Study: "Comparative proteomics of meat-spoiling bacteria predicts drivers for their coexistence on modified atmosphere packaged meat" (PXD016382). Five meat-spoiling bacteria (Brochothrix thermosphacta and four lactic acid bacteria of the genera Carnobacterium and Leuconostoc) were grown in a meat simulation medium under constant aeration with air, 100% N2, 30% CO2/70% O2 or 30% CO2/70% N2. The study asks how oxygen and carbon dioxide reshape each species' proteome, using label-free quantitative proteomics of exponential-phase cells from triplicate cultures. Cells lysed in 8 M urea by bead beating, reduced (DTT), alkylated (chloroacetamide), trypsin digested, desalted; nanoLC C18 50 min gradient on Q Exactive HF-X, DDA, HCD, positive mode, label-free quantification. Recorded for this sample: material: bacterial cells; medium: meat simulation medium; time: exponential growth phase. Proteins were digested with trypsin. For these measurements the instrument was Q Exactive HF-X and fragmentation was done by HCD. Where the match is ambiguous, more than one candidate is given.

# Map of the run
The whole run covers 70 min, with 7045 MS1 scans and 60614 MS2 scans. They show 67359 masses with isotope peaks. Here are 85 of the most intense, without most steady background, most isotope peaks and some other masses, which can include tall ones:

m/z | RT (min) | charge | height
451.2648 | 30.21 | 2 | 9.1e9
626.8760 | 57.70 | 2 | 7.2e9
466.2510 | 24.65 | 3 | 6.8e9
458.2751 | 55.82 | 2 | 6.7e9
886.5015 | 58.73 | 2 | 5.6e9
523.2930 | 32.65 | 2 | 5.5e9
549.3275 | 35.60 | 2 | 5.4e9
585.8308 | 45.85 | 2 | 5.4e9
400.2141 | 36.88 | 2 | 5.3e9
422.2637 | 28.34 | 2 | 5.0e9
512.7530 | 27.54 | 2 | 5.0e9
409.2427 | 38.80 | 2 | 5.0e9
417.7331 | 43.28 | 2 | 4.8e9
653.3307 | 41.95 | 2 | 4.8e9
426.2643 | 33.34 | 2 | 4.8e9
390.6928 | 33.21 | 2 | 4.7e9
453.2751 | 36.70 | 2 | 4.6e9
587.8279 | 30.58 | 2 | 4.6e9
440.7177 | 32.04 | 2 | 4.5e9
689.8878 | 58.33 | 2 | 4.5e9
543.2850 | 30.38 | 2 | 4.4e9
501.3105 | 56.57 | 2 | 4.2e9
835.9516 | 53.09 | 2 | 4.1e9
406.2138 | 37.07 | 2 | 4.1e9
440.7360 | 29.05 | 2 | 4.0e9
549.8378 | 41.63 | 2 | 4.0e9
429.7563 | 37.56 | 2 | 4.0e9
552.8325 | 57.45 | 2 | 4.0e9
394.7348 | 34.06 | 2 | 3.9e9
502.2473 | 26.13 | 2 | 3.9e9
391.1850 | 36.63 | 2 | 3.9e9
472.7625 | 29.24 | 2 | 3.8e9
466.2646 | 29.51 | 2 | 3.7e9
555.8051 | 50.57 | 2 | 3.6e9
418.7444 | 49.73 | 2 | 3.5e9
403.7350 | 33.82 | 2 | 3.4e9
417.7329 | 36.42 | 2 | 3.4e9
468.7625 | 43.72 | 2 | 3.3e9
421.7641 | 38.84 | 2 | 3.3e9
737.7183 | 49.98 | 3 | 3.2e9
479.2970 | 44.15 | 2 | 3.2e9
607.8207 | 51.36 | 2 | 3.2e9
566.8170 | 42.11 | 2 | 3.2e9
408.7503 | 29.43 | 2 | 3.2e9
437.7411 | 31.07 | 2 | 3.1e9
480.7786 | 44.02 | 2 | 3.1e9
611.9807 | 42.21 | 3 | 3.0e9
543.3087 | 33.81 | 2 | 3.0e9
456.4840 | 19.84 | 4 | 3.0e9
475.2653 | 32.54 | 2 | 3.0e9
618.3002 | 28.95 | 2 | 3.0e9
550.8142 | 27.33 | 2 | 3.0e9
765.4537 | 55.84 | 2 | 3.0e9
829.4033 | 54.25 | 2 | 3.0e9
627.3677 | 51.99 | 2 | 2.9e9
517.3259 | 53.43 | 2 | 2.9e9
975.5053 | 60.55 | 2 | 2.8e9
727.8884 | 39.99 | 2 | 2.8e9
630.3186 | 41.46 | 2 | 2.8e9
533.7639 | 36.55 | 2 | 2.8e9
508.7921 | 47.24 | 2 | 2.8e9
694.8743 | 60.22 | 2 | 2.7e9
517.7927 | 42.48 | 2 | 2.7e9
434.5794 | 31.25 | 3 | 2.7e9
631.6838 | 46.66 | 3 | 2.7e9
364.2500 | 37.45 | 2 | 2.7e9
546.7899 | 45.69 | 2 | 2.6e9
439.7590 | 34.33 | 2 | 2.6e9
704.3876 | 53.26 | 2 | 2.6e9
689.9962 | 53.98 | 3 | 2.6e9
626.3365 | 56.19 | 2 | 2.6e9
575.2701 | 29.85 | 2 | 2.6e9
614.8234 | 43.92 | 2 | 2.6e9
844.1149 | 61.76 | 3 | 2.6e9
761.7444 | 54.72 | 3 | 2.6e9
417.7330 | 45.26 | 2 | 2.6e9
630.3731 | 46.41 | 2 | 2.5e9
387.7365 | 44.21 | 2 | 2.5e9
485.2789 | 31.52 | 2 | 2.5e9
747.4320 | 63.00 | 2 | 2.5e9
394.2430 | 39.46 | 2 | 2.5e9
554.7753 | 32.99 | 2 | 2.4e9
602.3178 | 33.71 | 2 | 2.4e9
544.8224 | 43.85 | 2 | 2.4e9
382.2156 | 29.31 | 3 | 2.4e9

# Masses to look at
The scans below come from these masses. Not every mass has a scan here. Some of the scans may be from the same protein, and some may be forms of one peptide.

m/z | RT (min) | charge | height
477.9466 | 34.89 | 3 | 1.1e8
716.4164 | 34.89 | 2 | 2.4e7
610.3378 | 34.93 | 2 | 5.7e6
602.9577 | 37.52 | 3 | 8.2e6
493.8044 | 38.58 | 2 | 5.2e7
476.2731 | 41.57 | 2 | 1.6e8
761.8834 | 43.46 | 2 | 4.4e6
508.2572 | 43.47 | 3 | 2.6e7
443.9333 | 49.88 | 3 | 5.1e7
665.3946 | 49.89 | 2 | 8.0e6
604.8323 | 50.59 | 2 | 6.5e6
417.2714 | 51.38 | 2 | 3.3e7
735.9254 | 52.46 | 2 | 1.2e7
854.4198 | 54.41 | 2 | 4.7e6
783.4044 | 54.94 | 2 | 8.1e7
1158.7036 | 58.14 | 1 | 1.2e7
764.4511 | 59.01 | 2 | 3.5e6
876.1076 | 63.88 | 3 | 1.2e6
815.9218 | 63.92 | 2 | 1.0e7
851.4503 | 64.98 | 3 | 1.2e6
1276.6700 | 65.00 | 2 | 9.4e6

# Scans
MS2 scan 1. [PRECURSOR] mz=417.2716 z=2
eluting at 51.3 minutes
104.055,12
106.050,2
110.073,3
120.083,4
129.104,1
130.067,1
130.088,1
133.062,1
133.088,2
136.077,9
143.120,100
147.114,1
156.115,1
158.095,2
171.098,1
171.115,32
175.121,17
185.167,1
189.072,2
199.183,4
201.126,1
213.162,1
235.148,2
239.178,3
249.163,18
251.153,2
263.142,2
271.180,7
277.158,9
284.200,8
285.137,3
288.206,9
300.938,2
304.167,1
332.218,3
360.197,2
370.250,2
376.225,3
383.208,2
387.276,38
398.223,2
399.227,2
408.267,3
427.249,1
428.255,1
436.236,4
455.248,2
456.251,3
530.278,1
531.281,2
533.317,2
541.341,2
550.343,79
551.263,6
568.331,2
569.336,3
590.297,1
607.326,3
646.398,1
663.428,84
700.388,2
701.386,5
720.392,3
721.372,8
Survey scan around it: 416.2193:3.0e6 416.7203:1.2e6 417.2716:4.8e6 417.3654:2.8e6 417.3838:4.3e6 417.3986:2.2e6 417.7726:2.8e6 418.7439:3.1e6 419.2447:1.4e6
Identified fragments:
175.12 → y1+
288.21 → y2+
387.28 → y3+
550.34 → y4+
663.43 → y5+
332.22 → y5++
171.12 → b2+
284.20 → b3+
158.10 → y1-NH3+
271.18 → y2-NH3+
370.25 → y3-NH3+
533.32 → y4-NH3+
646.40 → y5-NH3+
143.12 → a2+
408.27 → precursor-H2O++
185.17 → VL-CO internal
213.16 → VL internal
235.15 → YV-CO internal
249.16 → LY-CO internal
263.14 → YV internal
277.16 → LY internal
376.23 → LYV internal
136.08 → immonium Y
Proposed peptide: GILYVLR
Certainty: good
From: FIG001553: Hydrolase, HAD subfamily IIIA (C122C_0987, A0A9Q3XT66)

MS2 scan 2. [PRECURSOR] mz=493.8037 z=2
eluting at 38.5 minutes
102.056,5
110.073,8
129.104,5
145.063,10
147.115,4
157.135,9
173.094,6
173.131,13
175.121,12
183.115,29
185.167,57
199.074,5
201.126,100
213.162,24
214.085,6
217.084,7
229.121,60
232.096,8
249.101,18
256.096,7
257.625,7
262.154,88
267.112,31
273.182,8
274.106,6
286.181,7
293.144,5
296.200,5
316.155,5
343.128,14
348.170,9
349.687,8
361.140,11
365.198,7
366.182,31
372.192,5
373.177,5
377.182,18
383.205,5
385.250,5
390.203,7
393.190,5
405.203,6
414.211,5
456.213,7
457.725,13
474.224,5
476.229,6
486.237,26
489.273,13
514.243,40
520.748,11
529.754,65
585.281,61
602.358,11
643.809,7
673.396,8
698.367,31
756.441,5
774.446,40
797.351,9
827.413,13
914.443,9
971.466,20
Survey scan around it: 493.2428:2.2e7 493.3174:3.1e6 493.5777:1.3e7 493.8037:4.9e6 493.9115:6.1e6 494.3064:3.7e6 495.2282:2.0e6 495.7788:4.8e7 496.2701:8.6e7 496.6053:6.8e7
Identified fragments:
147.12 → y1+
390.20 → y3+
489.27 → y4+
602.36 → y5+
673.40 → y6+
774.45 → y7+
213.16 → b2+
385.25 → b4+
129.10 → y1-H2O+
372.19 → y3-H2O+
373.18 → y3-NH3+
756.44 → y7-H2O+
296.20 → b3-H2O+
185.17 → a2+
Proposed peptide: LVTAIVQDK
Certainty: firm
From: Cyclic-di-AMP receptor (C122C_1511, A0A9Q3SWJ5)

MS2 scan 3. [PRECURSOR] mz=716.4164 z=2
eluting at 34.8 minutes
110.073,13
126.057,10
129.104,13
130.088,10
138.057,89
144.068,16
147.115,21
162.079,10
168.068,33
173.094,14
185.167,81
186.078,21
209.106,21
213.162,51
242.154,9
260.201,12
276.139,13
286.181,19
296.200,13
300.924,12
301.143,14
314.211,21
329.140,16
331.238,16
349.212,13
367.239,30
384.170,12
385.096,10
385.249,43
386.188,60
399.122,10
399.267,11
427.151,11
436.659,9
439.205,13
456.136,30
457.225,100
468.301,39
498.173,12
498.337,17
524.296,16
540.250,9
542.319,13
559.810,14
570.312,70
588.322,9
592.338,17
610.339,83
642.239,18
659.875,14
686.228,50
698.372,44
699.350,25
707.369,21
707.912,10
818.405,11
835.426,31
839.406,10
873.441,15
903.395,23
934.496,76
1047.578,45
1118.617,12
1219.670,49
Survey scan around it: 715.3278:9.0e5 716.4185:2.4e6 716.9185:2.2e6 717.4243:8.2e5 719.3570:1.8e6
Against scan 2, the neutral mass is about 445.23 Da heavier. Recurring here: scan 2's b2+, b4+ and y1+. Moved by the same mass: that scan's y3+ to 835.43 (y7+ here), y4+ to 934.50 (y8+ here), y5+ to 1047.58 (y9+ here), y6+ to 1118.62 (y10+ here), y7+ to 1219.67 (y11+ here).
Identified fragments:
147.12 → y1+
349.21 → y3+
592.34 → y5+
707.37 → y6+
835.43 → y7+
934.50 → y8+
1047.58 → y9+
524.30 → y9++
1118.62 → y10+
559.81 → y10++
1219.67 → y11+
610.34 → y11++
659.88 → y12++
213.16 → b2+
314.21 → b3+
385.25 → b4+
498.34 → b5+
542.32 → b10++
129.10 → y1-H2O+
130.09 → y1-NH3+
818.41 → y7-NH3+
296.20 → b3-H2O+
367.24 → b4-H2O+
185.17 → a2+
707.91 → precursor-NH3++
173.09 → TA internal
286.18 → TAI internal
Proposed peptide: LVTAIVQDKDTTK
Certainty: firm
From: Cyclic-di-AMP receptor (C122C_1511, A0A9Q3SWJ5)

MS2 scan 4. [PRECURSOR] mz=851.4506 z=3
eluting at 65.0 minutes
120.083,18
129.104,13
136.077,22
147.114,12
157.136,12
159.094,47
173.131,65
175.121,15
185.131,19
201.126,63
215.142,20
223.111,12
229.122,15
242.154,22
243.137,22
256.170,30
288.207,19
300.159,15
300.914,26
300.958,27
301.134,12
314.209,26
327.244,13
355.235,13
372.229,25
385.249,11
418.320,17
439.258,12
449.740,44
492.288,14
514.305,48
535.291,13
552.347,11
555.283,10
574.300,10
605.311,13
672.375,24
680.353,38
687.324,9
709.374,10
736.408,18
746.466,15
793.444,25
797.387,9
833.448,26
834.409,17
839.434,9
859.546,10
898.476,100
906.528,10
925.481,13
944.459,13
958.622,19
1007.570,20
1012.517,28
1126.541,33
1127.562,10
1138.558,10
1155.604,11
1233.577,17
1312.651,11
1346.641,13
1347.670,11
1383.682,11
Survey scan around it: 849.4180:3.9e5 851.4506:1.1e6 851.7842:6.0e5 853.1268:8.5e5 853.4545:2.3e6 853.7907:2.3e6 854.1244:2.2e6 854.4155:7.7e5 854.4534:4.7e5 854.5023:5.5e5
Identified fragments:
175.12 → y1+
288.21 → y2+
514.31 → y4+
672.38 → y6+
898.48 → y8+
449.74 → y8++
1012.52 → y9+
1312.65 → y11+
1383.68 → y12+
201.13 → b2+
314.21 → b3+
385.25 → b4+
925.48 → b9-H2O+
173.13 → a2+
215.14 → TL internal
229.12 → DL internal
243.14 → EL internal
300.16 → LAD internal
301.13 → WN internal
159.09 → immonium W
Proposed peptide: TVLADLDNTLLAWNNPEGTPELR
Certainty: firm
From: FIG001553: Hydrolase, HAD subfamily IIIA (C122C_0987, A0A9Q3XT66)
Looks chimeric with: ALAVLSMAFFDYPQK, 2+, precursor 850.95. Ions: y1+ 147.11, b2+ 185.13, b3+ 256.17, y3+ 372.23, y4+ 535.29, y6+ 797.39, y7+ 944.46, y10+ 1233.58

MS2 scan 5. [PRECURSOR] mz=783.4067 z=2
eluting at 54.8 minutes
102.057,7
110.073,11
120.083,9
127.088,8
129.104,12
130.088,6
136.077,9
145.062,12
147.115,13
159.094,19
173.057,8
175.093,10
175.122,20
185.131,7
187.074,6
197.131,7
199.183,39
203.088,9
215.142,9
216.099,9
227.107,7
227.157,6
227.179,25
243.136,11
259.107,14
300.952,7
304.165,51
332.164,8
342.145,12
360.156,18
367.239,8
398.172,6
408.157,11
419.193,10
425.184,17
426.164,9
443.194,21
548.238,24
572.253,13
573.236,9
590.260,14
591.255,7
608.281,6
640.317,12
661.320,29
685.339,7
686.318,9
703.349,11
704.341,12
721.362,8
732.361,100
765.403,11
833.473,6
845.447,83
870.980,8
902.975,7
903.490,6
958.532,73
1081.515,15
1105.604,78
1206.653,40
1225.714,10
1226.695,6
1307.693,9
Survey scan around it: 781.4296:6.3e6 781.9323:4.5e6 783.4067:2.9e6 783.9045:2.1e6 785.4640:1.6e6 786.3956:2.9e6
Identified fragments:
175.12 → y1+
304.17 → y2+
419.19 → y3+
548.24 → y4+
661.32 → y5+
732.36 → y6+
845.45 → y7+
958.53 → y8+
1105.60 → y9+
1206.65 → y10+
1307.69 → y11+
145.06 → b2+
259.11 → b3+
360.16 → b4+
608.28 → b6+
721.36 → b7+
342.15 → b4-H2O+
443.19 → b5-H2O+
590.26 → b6-H2O+
703.35 → b7-H2O+
185.13 → IA internal
199.18 → LI-CO internal
215.14 → IE-CO internal
216.10 → NT internal
227.18 → LI internal
243.14 → IE internal
102.06 → immonium E
120.08 → immonium F
Proposed peptide: SGNTTFLIAIEDER
Certainty: firm
From: Cyclic-di-AMP receptor (C122C_1511, A0A9Q3SWJ5)

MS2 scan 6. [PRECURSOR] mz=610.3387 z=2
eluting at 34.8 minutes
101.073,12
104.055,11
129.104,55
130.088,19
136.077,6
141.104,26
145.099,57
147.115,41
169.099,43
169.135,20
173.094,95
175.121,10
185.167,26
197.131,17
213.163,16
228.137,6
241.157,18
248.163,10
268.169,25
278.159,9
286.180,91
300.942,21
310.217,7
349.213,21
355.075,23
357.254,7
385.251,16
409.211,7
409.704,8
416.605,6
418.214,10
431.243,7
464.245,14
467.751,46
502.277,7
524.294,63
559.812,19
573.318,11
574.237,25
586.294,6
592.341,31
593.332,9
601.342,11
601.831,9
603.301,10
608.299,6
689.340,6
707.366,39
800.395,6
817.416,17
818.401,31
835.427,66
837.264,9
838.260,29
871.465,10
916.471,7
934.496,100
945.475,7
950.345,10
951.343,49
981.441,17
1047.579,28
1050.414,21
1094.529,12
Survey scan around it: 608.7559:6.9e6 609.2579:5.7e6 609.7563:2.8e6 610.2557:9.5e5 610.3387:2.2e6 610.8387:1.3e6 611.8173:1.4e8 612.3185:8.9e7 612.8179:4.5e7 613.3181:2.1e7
Relative to scan 3, this peptide measures about 212.16 Da lighter. Shared peaks include that scan's y3+, y5+, y6+, y7+, y8+, y9+, y9++ and y10++. Shifted by that mass: scan 3's b4+ to 173.09 (b2+ here), b5+ to 286.18 (b3+ here).
Identified fragments:
147.12 → y1+
248.16 → y2+
349.21 → y3+
464.25 → y4+
592.34 → y5+
707.37 → y6+
835.43 → y7+
418.21 → y7++
934.50 → y8+
467.75 → y8++
1047.58 → y9+
524.29 → y9++
559.81 → y10++
173.09 → b2+
286.18 → b3+
385.25 → b4+
871.47 → b8+
129.10 → y1-H2O+
130.09 → y1-NH3+
817.42 → y7-H2O+
818.40 → y7-NH3+
409.21 → y7-H2O++
409.70 → y7-NH3++
268.17 → b3-H2O+
145.10 → a2+
357.25 → a4+
185.17 → IV-CO internal
213.16 → IV internal
228.14 → VQ internal
101.07 → immonium Q
Proposed peptide: TAIVQDKDTTK
Certainty: firm
From: Cyclic-di-AMP receptor (C122C_1511, A0A9Q3SWJ5)

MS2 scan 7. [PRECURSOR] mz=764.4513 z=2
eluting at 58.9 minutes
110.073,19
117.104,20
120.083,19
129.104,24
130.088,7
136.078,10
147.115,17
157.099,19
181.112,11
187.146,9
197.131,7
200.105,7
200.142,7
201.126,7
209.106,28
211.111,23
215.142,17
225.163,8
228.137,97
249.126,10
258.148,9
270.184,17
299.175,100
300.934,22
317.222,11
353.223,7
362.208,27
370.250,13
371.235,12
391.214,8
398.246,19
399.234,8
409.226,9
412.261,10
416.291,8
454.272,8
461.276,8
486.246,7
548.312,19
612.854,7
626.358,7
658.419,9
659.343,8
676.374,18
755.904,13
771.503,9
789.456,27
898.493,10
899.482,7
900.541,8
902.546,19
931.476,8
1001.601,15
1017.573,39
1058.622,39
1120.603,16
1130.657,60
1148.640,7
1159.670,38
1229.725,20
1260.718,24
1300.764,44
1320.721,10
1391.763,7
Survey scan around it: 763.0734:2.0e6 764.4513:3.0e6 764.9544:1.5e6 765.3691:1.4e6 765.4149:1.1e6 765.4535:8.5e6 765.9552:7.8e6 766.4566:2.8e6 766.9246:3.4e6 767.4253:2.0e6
Identified fragments:
147.12 → y1+
362.21 → y3+
461.28 → y4+
548.31 → y5+
676.37 → y6+
789.46 → y7+
902.55 → y8+
1017.57 → y9+
1130.66 → y10+
1229.73 → y11+
1300.76 → y12+
228.14 → b2+
299.18 → b3+
398.25 → b4+
626.36 → b6+
129.10 → y1-H2O+
130.09 → y1-NH3+
258.15 → y2-NH3+
659.34 → y6-NH3+
211.11 → b2-NH3+
200.14 → a2+
370.25 → a4+
200.11 → QA internal
412.26 → QAVL internal
Proposed peptide: VQAVLDIIQSVSQK
Certainty: firm
From: Cyclic-di-AMP receptor (C122C_1511, A0A9Q3SWJ5)

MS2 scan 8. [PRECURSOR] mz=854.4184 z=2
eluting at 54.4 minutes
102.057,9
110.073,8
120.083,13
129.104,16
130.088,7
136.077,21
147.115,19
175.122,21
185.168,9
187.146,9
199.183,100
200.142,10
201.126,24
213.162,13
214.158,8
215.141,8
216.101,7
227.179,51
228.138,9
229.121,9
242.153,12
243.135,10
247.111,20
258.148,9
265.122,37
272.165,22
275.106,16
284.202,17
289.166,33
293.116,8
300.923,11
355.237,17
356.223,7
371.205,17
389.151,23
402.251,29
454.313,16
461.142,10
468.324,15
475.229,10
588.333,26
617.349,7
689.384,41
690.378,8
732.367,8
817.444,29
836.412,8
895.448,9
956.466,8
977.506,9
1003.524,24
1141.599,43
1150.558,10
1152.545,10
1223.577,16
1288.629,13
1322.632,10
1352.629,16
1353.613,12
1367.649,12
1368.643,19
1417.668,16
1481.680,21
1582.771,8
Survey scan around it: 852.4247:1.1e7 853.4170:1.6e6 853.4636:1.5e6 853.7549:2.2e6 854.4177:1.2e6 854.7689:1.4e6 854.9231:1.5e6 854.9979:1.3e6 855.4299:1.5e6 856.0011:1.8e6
Identified fragments:
175.12 → y1+
289.17 → y2+
402.25 → y3+
588.33 → y4+
689.38 → y5+
817.44 → y6+
1003.52 → y7+
1150.56 → y8+
1352.63 → y10+
1481.68 → y11+
227.18 → b2+
356.22 → b3+
1288.63 → y10-CH4SO+
1417.67 → y11-CH4SO+
199.18 → a2+
102.06 → immonium E
Proposed peptide: LIESDM[Oxidation]WQTWINR
Certainty: good
From: FIG001553: Hydrolase, HAD subfamily IIIA (C122C_0987, A0A9Q3XT66)

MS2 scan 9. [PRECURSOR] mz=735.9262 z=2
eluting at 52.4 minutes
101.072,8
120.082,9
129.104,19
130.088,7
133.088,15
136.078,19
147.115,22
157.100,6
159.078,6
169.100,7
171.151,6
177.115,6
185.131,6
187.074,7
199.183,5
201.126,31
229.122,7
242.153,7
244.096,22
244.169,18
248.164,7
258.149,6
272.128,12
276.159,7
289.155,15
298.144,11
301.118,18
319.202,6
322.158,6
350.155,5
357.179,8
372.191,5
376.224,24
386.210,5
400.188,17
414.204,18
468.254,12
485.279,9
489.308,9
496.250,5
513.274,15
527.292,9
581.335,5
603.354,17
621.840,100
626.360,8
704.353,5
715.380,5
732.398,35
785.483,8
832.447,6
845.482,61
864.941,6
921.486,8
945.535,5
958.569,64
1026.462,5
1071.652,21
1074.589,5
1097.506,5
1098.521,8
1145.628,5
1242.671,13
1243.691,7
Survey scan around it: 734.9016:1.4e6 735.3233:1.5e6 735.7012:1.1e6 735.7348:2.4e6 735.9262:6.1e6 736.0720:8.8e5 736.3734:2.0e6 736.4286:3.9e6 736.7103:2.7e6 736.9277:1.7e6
Identified fragments:
147.12 → y1+
248.16 → y2+
319.20 → y3+
376.22 → y4+
489.31 → y5+
603.35 → y6+
732.40 → y7+
845.48 → y8+
958.57 → y9+
1071.65 → y10+
157.10 → b2+
272.13 → b3+
400.19 → b4+
513.27 → b5+
626.36 → b6+
130.09 → y1-NH3+
496.25 → b5-NH3+
129.10 → a2+
372.19 → a4+
485.28 → a5+
242.15 → QL internal
244.10 → DQ internal
301.12 → GDQ internal
357.18 → DQL internal
414.20 → GDQL internal
101.07 → immonium Q
Proposed peptide: VGDQLLLENIGATK
Certainty: good
From: YibE/F family protein (KIJ12_06285, A0A9Q3SZ45)
Looks chimeric with: DIPAELKDLAEEK, 2+, precursor 735.90. Ions: b2+ 229.12, y2+ 276.16, y6+ 704.35, y7+ 832.45, y8+ 945.54, y9+ 1074.59, y11+ 1242.67

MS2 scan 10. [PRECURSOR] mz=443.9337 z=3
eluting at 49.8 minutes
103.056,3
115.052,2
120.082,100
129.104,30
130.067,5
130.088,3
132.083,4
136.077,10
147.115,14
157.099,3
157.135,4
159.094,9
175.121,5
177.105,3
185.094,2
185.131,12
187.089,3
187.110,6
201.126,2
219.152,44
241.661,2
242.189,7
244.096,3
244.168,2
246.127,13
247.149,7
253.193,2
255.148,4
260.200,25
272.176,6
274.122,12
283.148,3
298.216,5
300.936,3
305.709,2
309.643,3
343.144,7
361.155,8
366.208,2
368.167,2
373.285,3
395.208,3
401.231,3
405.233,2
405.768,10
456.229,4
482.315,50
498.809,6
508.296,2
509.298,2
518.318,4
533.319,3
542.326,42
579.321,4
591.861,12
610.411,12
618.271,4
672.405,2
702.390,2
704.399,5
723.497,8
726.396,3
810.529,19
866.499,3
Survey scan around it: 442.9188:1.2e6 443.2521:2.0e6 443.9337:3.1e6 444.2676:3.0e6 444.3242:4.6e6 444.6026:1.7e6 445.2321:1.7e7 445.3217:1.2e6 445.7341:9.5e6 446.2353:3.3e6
Identified fragments:
175.12 → y1+
272.18 → y2+
482.32 → y4+
241.66 → y4++
610.41 → y5+
305.71 → y5++
723.50 → y6+
810.53 → y7+
405.77 → y7++
498.81 → y8++
542.33 → y9++
591.86 → y10++
247.15 → b2+
255.15 → y2-NH3+
533.32 → y9-H2O++
219.15 → a2+
187.11 → VS internal
201.13 → SL internal
242.19 → LK internal
246.13 → SW-CO internal
274.12 → SW internal
343.14 → SWS-H2O internal
361.16 → SWS internal
120.08 → immonium F
159.09 → immonium W
Proposed peptide: FVSWSLKPLPR
Certainty: firm
From: FIG001553: Hydrolase, HAD subfamily IIIA (C122C_0987, A0A9Q3XT66)

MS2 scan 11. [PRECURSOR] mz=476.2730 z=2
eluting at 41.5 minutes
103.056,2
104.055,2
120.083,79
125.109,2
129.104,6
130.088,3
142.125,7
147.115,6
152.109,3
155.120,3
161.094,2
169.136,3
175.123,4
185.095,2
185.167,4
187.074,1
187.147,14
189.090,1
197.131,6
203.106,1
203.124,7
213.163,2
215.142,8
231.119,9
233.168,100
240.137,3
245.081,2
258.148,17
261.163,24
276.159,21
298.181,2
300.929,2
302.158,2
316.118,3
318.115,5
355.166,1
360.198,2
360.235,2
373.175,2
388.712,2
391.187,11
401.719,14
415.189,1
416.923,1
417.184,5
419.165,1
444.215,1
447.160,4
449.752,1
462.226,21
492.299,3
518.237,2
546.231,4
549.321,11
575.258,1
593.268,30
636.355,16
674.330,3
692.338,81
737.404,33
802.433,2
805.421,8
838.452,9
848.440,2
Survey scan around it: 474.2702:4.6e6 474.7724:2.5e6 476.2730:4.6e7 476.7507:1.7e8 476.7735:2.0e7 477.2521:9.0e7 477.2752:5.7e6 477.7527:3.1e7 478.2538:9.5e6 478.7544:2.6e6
Identified fragments:
175.12 → y1+
492.30 → y4+
549.32 → y5+
636.36 → y6+
737.40 → y7+
838.45 → y8+
215.14 → b2+
360.20 → y7-H2O++
197.13 → b2-H2O+
298.18 → b3-H2O+
187.15 → a2+
120.08 → immonium F
Proposed peptide: LTTSGGFLR
Certainty: firm
From: Cyclic-di-AMP receptor (C122C_1511, A0A9Q3SWJ5)

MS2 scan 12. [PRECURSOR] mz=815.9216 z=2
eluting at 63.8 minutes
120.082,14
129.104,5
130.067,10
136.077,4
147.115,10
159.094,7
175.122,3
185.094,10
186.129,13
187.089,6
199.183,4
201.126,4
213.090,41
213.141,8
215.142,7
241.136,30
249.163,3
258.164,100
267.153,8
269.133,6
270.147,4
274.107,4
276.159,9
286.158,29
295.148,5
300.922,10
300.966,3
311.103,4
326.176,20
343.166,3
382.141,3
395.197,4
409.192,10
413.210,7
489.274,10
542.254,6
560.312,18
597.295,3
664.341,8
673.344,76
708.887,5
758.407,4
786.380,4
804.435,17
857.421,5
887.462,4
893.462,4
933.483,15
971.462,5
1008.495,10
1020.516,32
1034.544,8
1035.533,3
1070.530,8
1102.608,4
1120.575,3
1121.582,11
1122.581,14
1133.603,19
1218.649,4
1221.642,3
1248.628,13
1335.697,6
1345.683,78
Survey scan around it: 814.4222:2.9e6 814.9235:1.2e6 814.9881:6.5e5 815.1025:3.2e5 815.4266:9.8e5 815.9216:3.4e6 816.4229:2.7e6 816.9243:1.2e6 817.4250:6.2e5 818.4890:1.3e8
Identified fragments: nothing assigned
Proposed peptide: no confident match

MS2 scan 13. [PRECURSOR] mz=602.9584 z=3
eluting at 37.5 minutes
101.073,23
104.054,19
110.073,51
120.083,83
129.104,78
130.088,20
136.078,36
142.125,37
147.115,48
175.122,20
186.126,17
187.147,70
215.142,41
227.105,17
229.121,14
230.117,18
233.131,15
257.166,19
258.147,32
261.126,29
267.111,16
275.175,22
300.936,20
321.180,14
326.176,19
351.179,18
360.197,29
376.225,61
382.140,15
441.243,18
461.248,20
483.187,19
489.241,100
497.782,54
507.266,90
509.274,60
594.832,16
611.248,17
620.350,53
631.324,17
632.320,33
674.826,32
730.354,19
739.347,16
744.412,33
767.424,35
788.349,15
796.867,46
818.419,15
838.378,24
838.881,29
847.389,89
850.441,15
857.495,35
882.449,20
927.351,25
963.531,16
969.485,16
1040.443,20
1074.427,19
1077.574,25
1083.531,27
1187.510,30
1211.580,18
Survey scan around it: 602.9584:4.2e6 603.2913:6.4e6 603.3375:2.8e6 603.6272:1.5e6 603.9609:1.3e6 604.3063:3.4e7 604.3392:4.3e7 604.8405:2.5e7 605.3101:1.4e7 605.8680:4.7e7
Identified fragments:
147.12 → y1+
275.18 → y2+
376.23 → y3+
507.27 → y4+
620.35 → y5+
767.42 → y6+
882.45 → y7+
969.49 → y8+
1083.53 → y9+
1211.58 → y10+
674.83 → y11++
739.35 → y12++
796.87 → y13++
847.39 → y14++
215.14 → b2+
838.38 → b7+
1040.44 → b9+
1187.51 → b10+
129.10 → y1-H2O+
130.09 → y1-NH3+
257.17 → y2-H2O+
258.15 → y2-NH3+
730.35 → y12-H2O++
788.35 → y13-NH3++
838.88 → y14-NH3++
187.15 → a2+
230.12 → TQ internal
267.11 → EH internal
382.14 → DEH internal
483.19 → TDEH internal
101.07 → immonium Q
104.05 → immonium M
110.07 → immonium H
120.08 → immonium F
Proposed peptide: ITDEHQNSDFIMTQK
Certainty: firm
From: YibE/F family protein (KIJ12_06285, A0A9Q3SZ45)

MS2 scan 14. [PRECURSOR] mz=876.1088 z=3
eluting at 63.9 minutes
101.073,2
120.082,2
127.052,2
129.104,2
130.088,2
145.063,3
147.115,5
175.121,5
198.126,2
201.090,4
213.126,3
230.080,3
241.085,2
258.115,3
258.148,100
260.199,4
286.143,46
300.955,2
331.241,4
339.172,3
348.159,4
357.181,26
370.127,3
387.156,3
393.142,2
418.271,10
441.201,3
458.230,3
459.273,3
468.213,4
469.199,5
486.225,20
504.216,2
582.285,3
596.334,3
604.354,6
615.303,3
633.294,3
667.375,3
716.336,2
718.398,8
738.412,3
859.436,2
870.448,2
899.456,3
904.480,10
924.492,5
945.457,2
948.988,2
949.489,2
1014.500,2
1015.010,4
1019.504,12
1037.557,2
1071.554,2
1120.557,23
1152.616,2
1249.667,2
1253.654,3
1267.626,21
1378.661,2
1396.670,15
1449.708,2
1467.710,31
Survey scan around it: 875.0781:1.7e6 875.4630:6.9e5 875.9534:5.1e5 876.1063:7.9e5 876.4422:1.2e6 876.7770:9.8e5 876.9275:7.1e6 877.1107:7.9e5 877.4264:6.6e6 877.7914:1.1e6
Identified fragments:
175.12 → y1+
459.27 → y5+
596.33 → y6+
667.38 → y7+
738.41 → y8+
924.49 → y9+
1152.62 → y11+
1253.65 → y12+
899.46 → y17++
948.99 → y18++
1014.50 → y19++
258.12 → b2+
387.16 → b3+
486.23 → b4+
241.09 → b2-NH3+
370.13 → b3-NH3+
468.21 → b4-H2O+
469.20 → b4-NH3+
582.29 → b5-NH3+
101.07 → a1+
458.23 → a4+
949.49 → y18++ iso1
1015.01 → y19++ iso1
Proposed peptide: QEEVIMVGDQMLTDIWAAHGAGVR
Certainty: firm
From: FIG001553: Hydrolase, HAD subfamily IIIA (C122C_0987, A0A9Q3XT66)

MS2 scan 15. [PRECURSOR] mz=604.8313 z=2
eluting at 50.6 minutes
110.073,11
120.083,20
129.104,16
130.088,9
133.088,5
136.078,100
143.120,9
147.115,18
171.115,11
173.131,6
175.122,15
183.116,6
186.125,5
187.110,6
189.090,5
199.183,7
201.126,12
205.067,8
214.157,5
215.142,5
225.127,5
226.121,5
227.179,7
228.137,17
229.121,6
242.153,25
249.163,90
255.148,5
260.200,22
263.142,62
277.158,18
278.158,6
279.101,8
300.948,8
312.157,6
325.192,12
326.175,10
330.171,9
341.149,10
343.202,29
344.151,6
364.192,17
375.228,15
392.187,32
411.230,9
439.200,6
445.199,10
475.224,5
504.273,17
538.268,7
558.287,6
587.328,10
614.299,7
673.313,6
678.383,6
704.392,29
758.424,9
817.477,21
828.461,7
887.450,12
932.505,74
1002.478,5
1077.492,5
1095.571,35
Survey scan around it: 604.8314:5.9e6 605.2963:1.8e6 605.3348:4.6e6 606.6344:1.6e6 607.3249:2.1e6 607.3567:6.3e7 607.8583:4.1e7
Identified fragments:
147.12 → y1+
260.20 → y2+
375.23 → y3+
504.27 → y4+
704.39 → y6+
817.48 → y7+
932.51 → y8+
1095.57 → y9+
277.16 → b2+
392.19 → b3+
129.10 → y1-H2O+
130.09 → y1-NH3+
249.16 → a2+
364.19 → a3+
173.13 → TV-CO internal
183.12 → TV-H2O internal
201.13 → TV internal
215.14 → LT internal
229.12 → DL internal
279.10 → YD internal
312.16 → DLT-H2O internal
330.17 → DLT internal
344.15 → VED internal
445.20 → TVED internal
136.08 → immonium Y
Proposed peptide: IYDLTVEDLK
Certainty: firm
From: FIG001553: Hydrolase, HAD subfamily IIIA (C122C_0987, A0A9Q3XT66)
Looks chimeric with: DVSHVYNFDIPQDPESYVHR, 4+, precursor 605.04. Ions: y1+ 175.12, b4+ 439.20, b5+ 538.27, y7+ 887.45, y8+ 1002.48

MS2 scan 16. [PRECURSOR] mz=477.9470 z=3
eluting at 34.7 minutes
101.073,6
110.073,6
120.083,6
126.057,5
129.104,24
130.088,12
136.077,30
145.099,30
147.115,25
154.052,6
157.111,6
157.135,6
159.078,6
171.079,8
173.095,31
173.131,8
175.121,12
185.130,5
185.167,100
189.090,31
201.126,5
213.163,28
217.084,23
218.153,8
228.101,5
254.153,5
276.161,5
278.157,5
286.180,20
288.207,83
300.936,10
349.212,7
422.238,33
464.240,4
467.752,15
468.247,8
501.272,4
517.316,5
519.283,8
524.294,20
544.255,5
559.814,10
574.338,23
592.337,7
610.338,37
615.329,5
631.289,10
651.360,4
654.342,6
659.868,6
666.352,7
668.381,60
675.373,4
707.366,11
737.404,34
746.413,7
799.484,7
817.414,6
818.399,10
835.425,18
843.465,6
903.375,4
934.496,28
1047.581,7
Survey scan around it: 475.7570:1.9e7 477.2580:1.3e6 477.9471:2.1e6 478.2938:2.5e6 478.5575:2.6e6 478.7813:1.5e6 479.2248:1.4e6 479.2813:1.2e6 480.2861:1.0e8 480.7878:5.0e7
Same neutral mass as scan 3, at another charge and at about the same time. The peaks in common include scan 3's y6+, y7+, y8+, y9+, y9++, y10++, y11++ and y12++.
Identified fragments:
147.12 → y1+
349.21 → y3+
464.24 → y4+
592.34 → y5+
707.37 → y6+
835.43 → y7+
934.50 → y8+
467.75 → y8++
1047.58 → y9+
524.29 → y9++
559.81 → y10++
610.34 → y11++
659.87 → y12++
213.16 → b2+
129.10 → y1-H2O+
130.09 → y1-NH3+
817.41 → y7-H2O+
818.40 → y7-NH3+
651.36 → y12-NH3++
185.17 → a2+
286.18 → TAI internal
101.07 → immonium Q
Proposed peptide: LVTAIVQDKDTTK
Certainty: firm
From: Cyclic-di-AMP receptor (C122C_1511, A0A9Q3SWJ5)

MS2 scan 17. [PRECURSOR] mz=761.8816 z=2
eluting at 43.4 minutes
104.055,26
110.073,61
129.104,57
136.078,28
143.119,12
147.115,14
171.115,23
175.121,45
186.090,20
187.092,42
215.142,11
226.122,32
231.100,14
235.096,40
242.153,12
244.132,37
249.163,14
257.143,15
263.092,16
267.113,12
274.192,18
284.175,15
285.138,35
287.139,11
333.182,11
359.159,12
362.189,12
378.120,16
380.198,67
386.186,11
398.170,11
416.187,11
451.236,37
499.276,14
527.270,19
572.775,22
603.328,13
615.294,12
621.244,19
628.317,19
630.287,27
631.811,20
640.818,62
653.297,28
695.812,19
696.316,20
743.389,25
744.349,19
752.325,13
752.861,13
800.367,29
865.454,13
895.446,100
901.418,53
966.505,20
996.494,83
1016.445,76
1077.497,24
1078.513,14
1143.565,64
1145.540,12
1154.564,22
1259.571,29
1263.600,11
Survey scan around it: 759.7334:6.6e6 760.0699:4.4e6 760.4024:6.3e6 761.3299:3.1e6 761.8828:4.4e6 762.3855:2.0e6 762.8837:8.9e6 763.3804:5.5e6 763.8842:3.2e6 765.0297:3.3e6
Identified fragments:
175.12 → y1+
895.45 → y7+
996.49 → y8+
1143.57 → y9+
640.82 → y10++
380.20 → b3+
527.27 → b4+
628.32 → b5+
287.14 → y2-NH3+
1263.60 → y10-NH3+
631.81 → y10-H2O++
362.19 → b3-H2O+
215.14 → a2+
499.28 → a4+
386.19 → HFT internal
104.06 → immonium M
110.07 → immonium H
136.08 → immonium Y
Proposed peptide: LEHFTPTYMVER
Certainty: good
From: FIG001553: Hydrolase, HAD subfamily IIIA (C122C_0987, A0A9Q3XT66)
Looks chimeric with: MMDKDTFSDFER, 2+, precursor 761.33. Ions: b2+ 263.09, b3+ 378.12, y3+ 451.24, b5+ 621.24, y5+ 653.30, y6+ 800.37, y7+ 901.42, y8+ 1016.45, y10+ 1259.57

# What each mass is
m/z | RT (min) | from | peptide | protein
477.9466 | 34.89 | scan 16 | LVTAIVQDKDTTK | Cyclic-di-AMP receptor (A0A9Q3SWJ5)
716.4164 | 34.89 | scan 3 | LVTAIVQDKDTTK | Cyclic-di-AMP receptor (A0A9Q3SWJ5)
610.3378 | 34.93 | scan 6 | TAIVQDKDTTK | Cyclic-di-AMP receptor (A0A9Q3SWJ5)
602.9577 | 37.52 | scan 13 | ITDEHQNSDFIMTQK | YibE/F family protein (A0A9Q3SZ45)
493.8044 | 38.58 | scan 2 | LVTAIVQDK | Cyclic-di-AMP receptor (A0A9Q3SWJ5)
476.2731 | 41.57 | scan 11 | LTTSGGFLR | Cyclic-di-AMP receptor (A0A9Q3SWJ5)
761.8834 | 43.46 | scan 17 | LEHFTPTYMVER | FIG001553: Hydrolase, HAD subfamily IIIA (A0A9Q3XT66)
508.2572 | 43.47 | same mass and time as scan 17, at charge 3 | LEHFTPTYMVER | FIG001553: Hydrolase, HAD subfamily IIIA (A0A9Q3XT66)
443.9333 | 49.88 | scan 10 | FVSWSLKPLPR | FIG001553: Hydrolase, HAD subfamily IIIA (A0A9Q3XT66)
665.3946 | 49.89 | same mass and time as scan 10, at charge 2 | FVSWSLKPLPR | FIG001553: Hydrolase, HAD subfamily IIIA (A0A9Q3XT66)
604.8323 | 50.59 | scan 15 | IYDLTVEDLK | FIG001553: Hydrolase, HAD subfamily IIIA (A0A9Q3XT66)
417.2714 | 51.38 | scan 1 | GILYVLR | FIG001553: Hydrolase, HAD subfamily IIIA (A0A9Q3XT66)
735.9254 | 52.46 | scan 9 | VGDQLLLENIGATK | YibE/F family protein (A0A9Q3SZ45)
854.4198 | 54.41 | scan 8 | LIESDM[Oxidation]WQTWINR | FIG001553: Hydrolase, HAD subfamily IIIA (A0A9Q3XT66)
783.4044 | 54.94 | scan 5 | SGNTTFLIAIEDER | Cyclic-di-AMP receptor (A0A9Q3SWJ5)
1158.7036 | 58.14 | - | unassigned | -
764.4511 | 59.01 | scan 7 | VQAVLDIIQSVSQK | Cyclic-di-AMP receptor (A0A9Q3SWJ5)
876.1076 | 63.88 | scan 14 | QEEVIMVGDQMLTDIWAAHGAGVR | FIG001553: Hydrolase, HAD subfamily IIIA (A0A9Q3XT66)
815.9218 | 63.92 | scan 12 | unassigned | -
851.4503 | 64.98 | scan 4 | TVLADLDNTLLAWNNPEGTPELR | FIG001553: Hydrolase, HAD subfamily IIIA (A0A9Q3XT66)
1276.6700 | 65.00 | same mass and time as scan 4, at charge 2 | TVLADLDNTLLAWNNPEGTPELR | FIG001553: Hydrolase, HAD subfamily IIIA (A0A9Q3XT66)

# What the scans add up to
- Scans 1, 4, 8, 10, 14, 15 and 17: 7 peptides of FIG001553: Hydrolase, HAD subfamily IIIA (C122C_0987, A0A9Q3XT66). These scans cover residues 3-24, 30-52, 87-104, 110-133 and 140-152 of its 178 residues.
- Scans 2, 3, 5, 6, 7, 11 and 16: 6 peptides of Cyclic-di-AMP receptor (C122C_1511, A0A9Q3SWJ5). These scans cover residues 3-15 and 30-66 of its 109 residues.
- Scans 9 and 13: 2 peptides of YibE/F family protein (KIJ12_06285, A0A9Q3SZ45). These scans cover residues 49-63 and 94-107 of its 362 residues.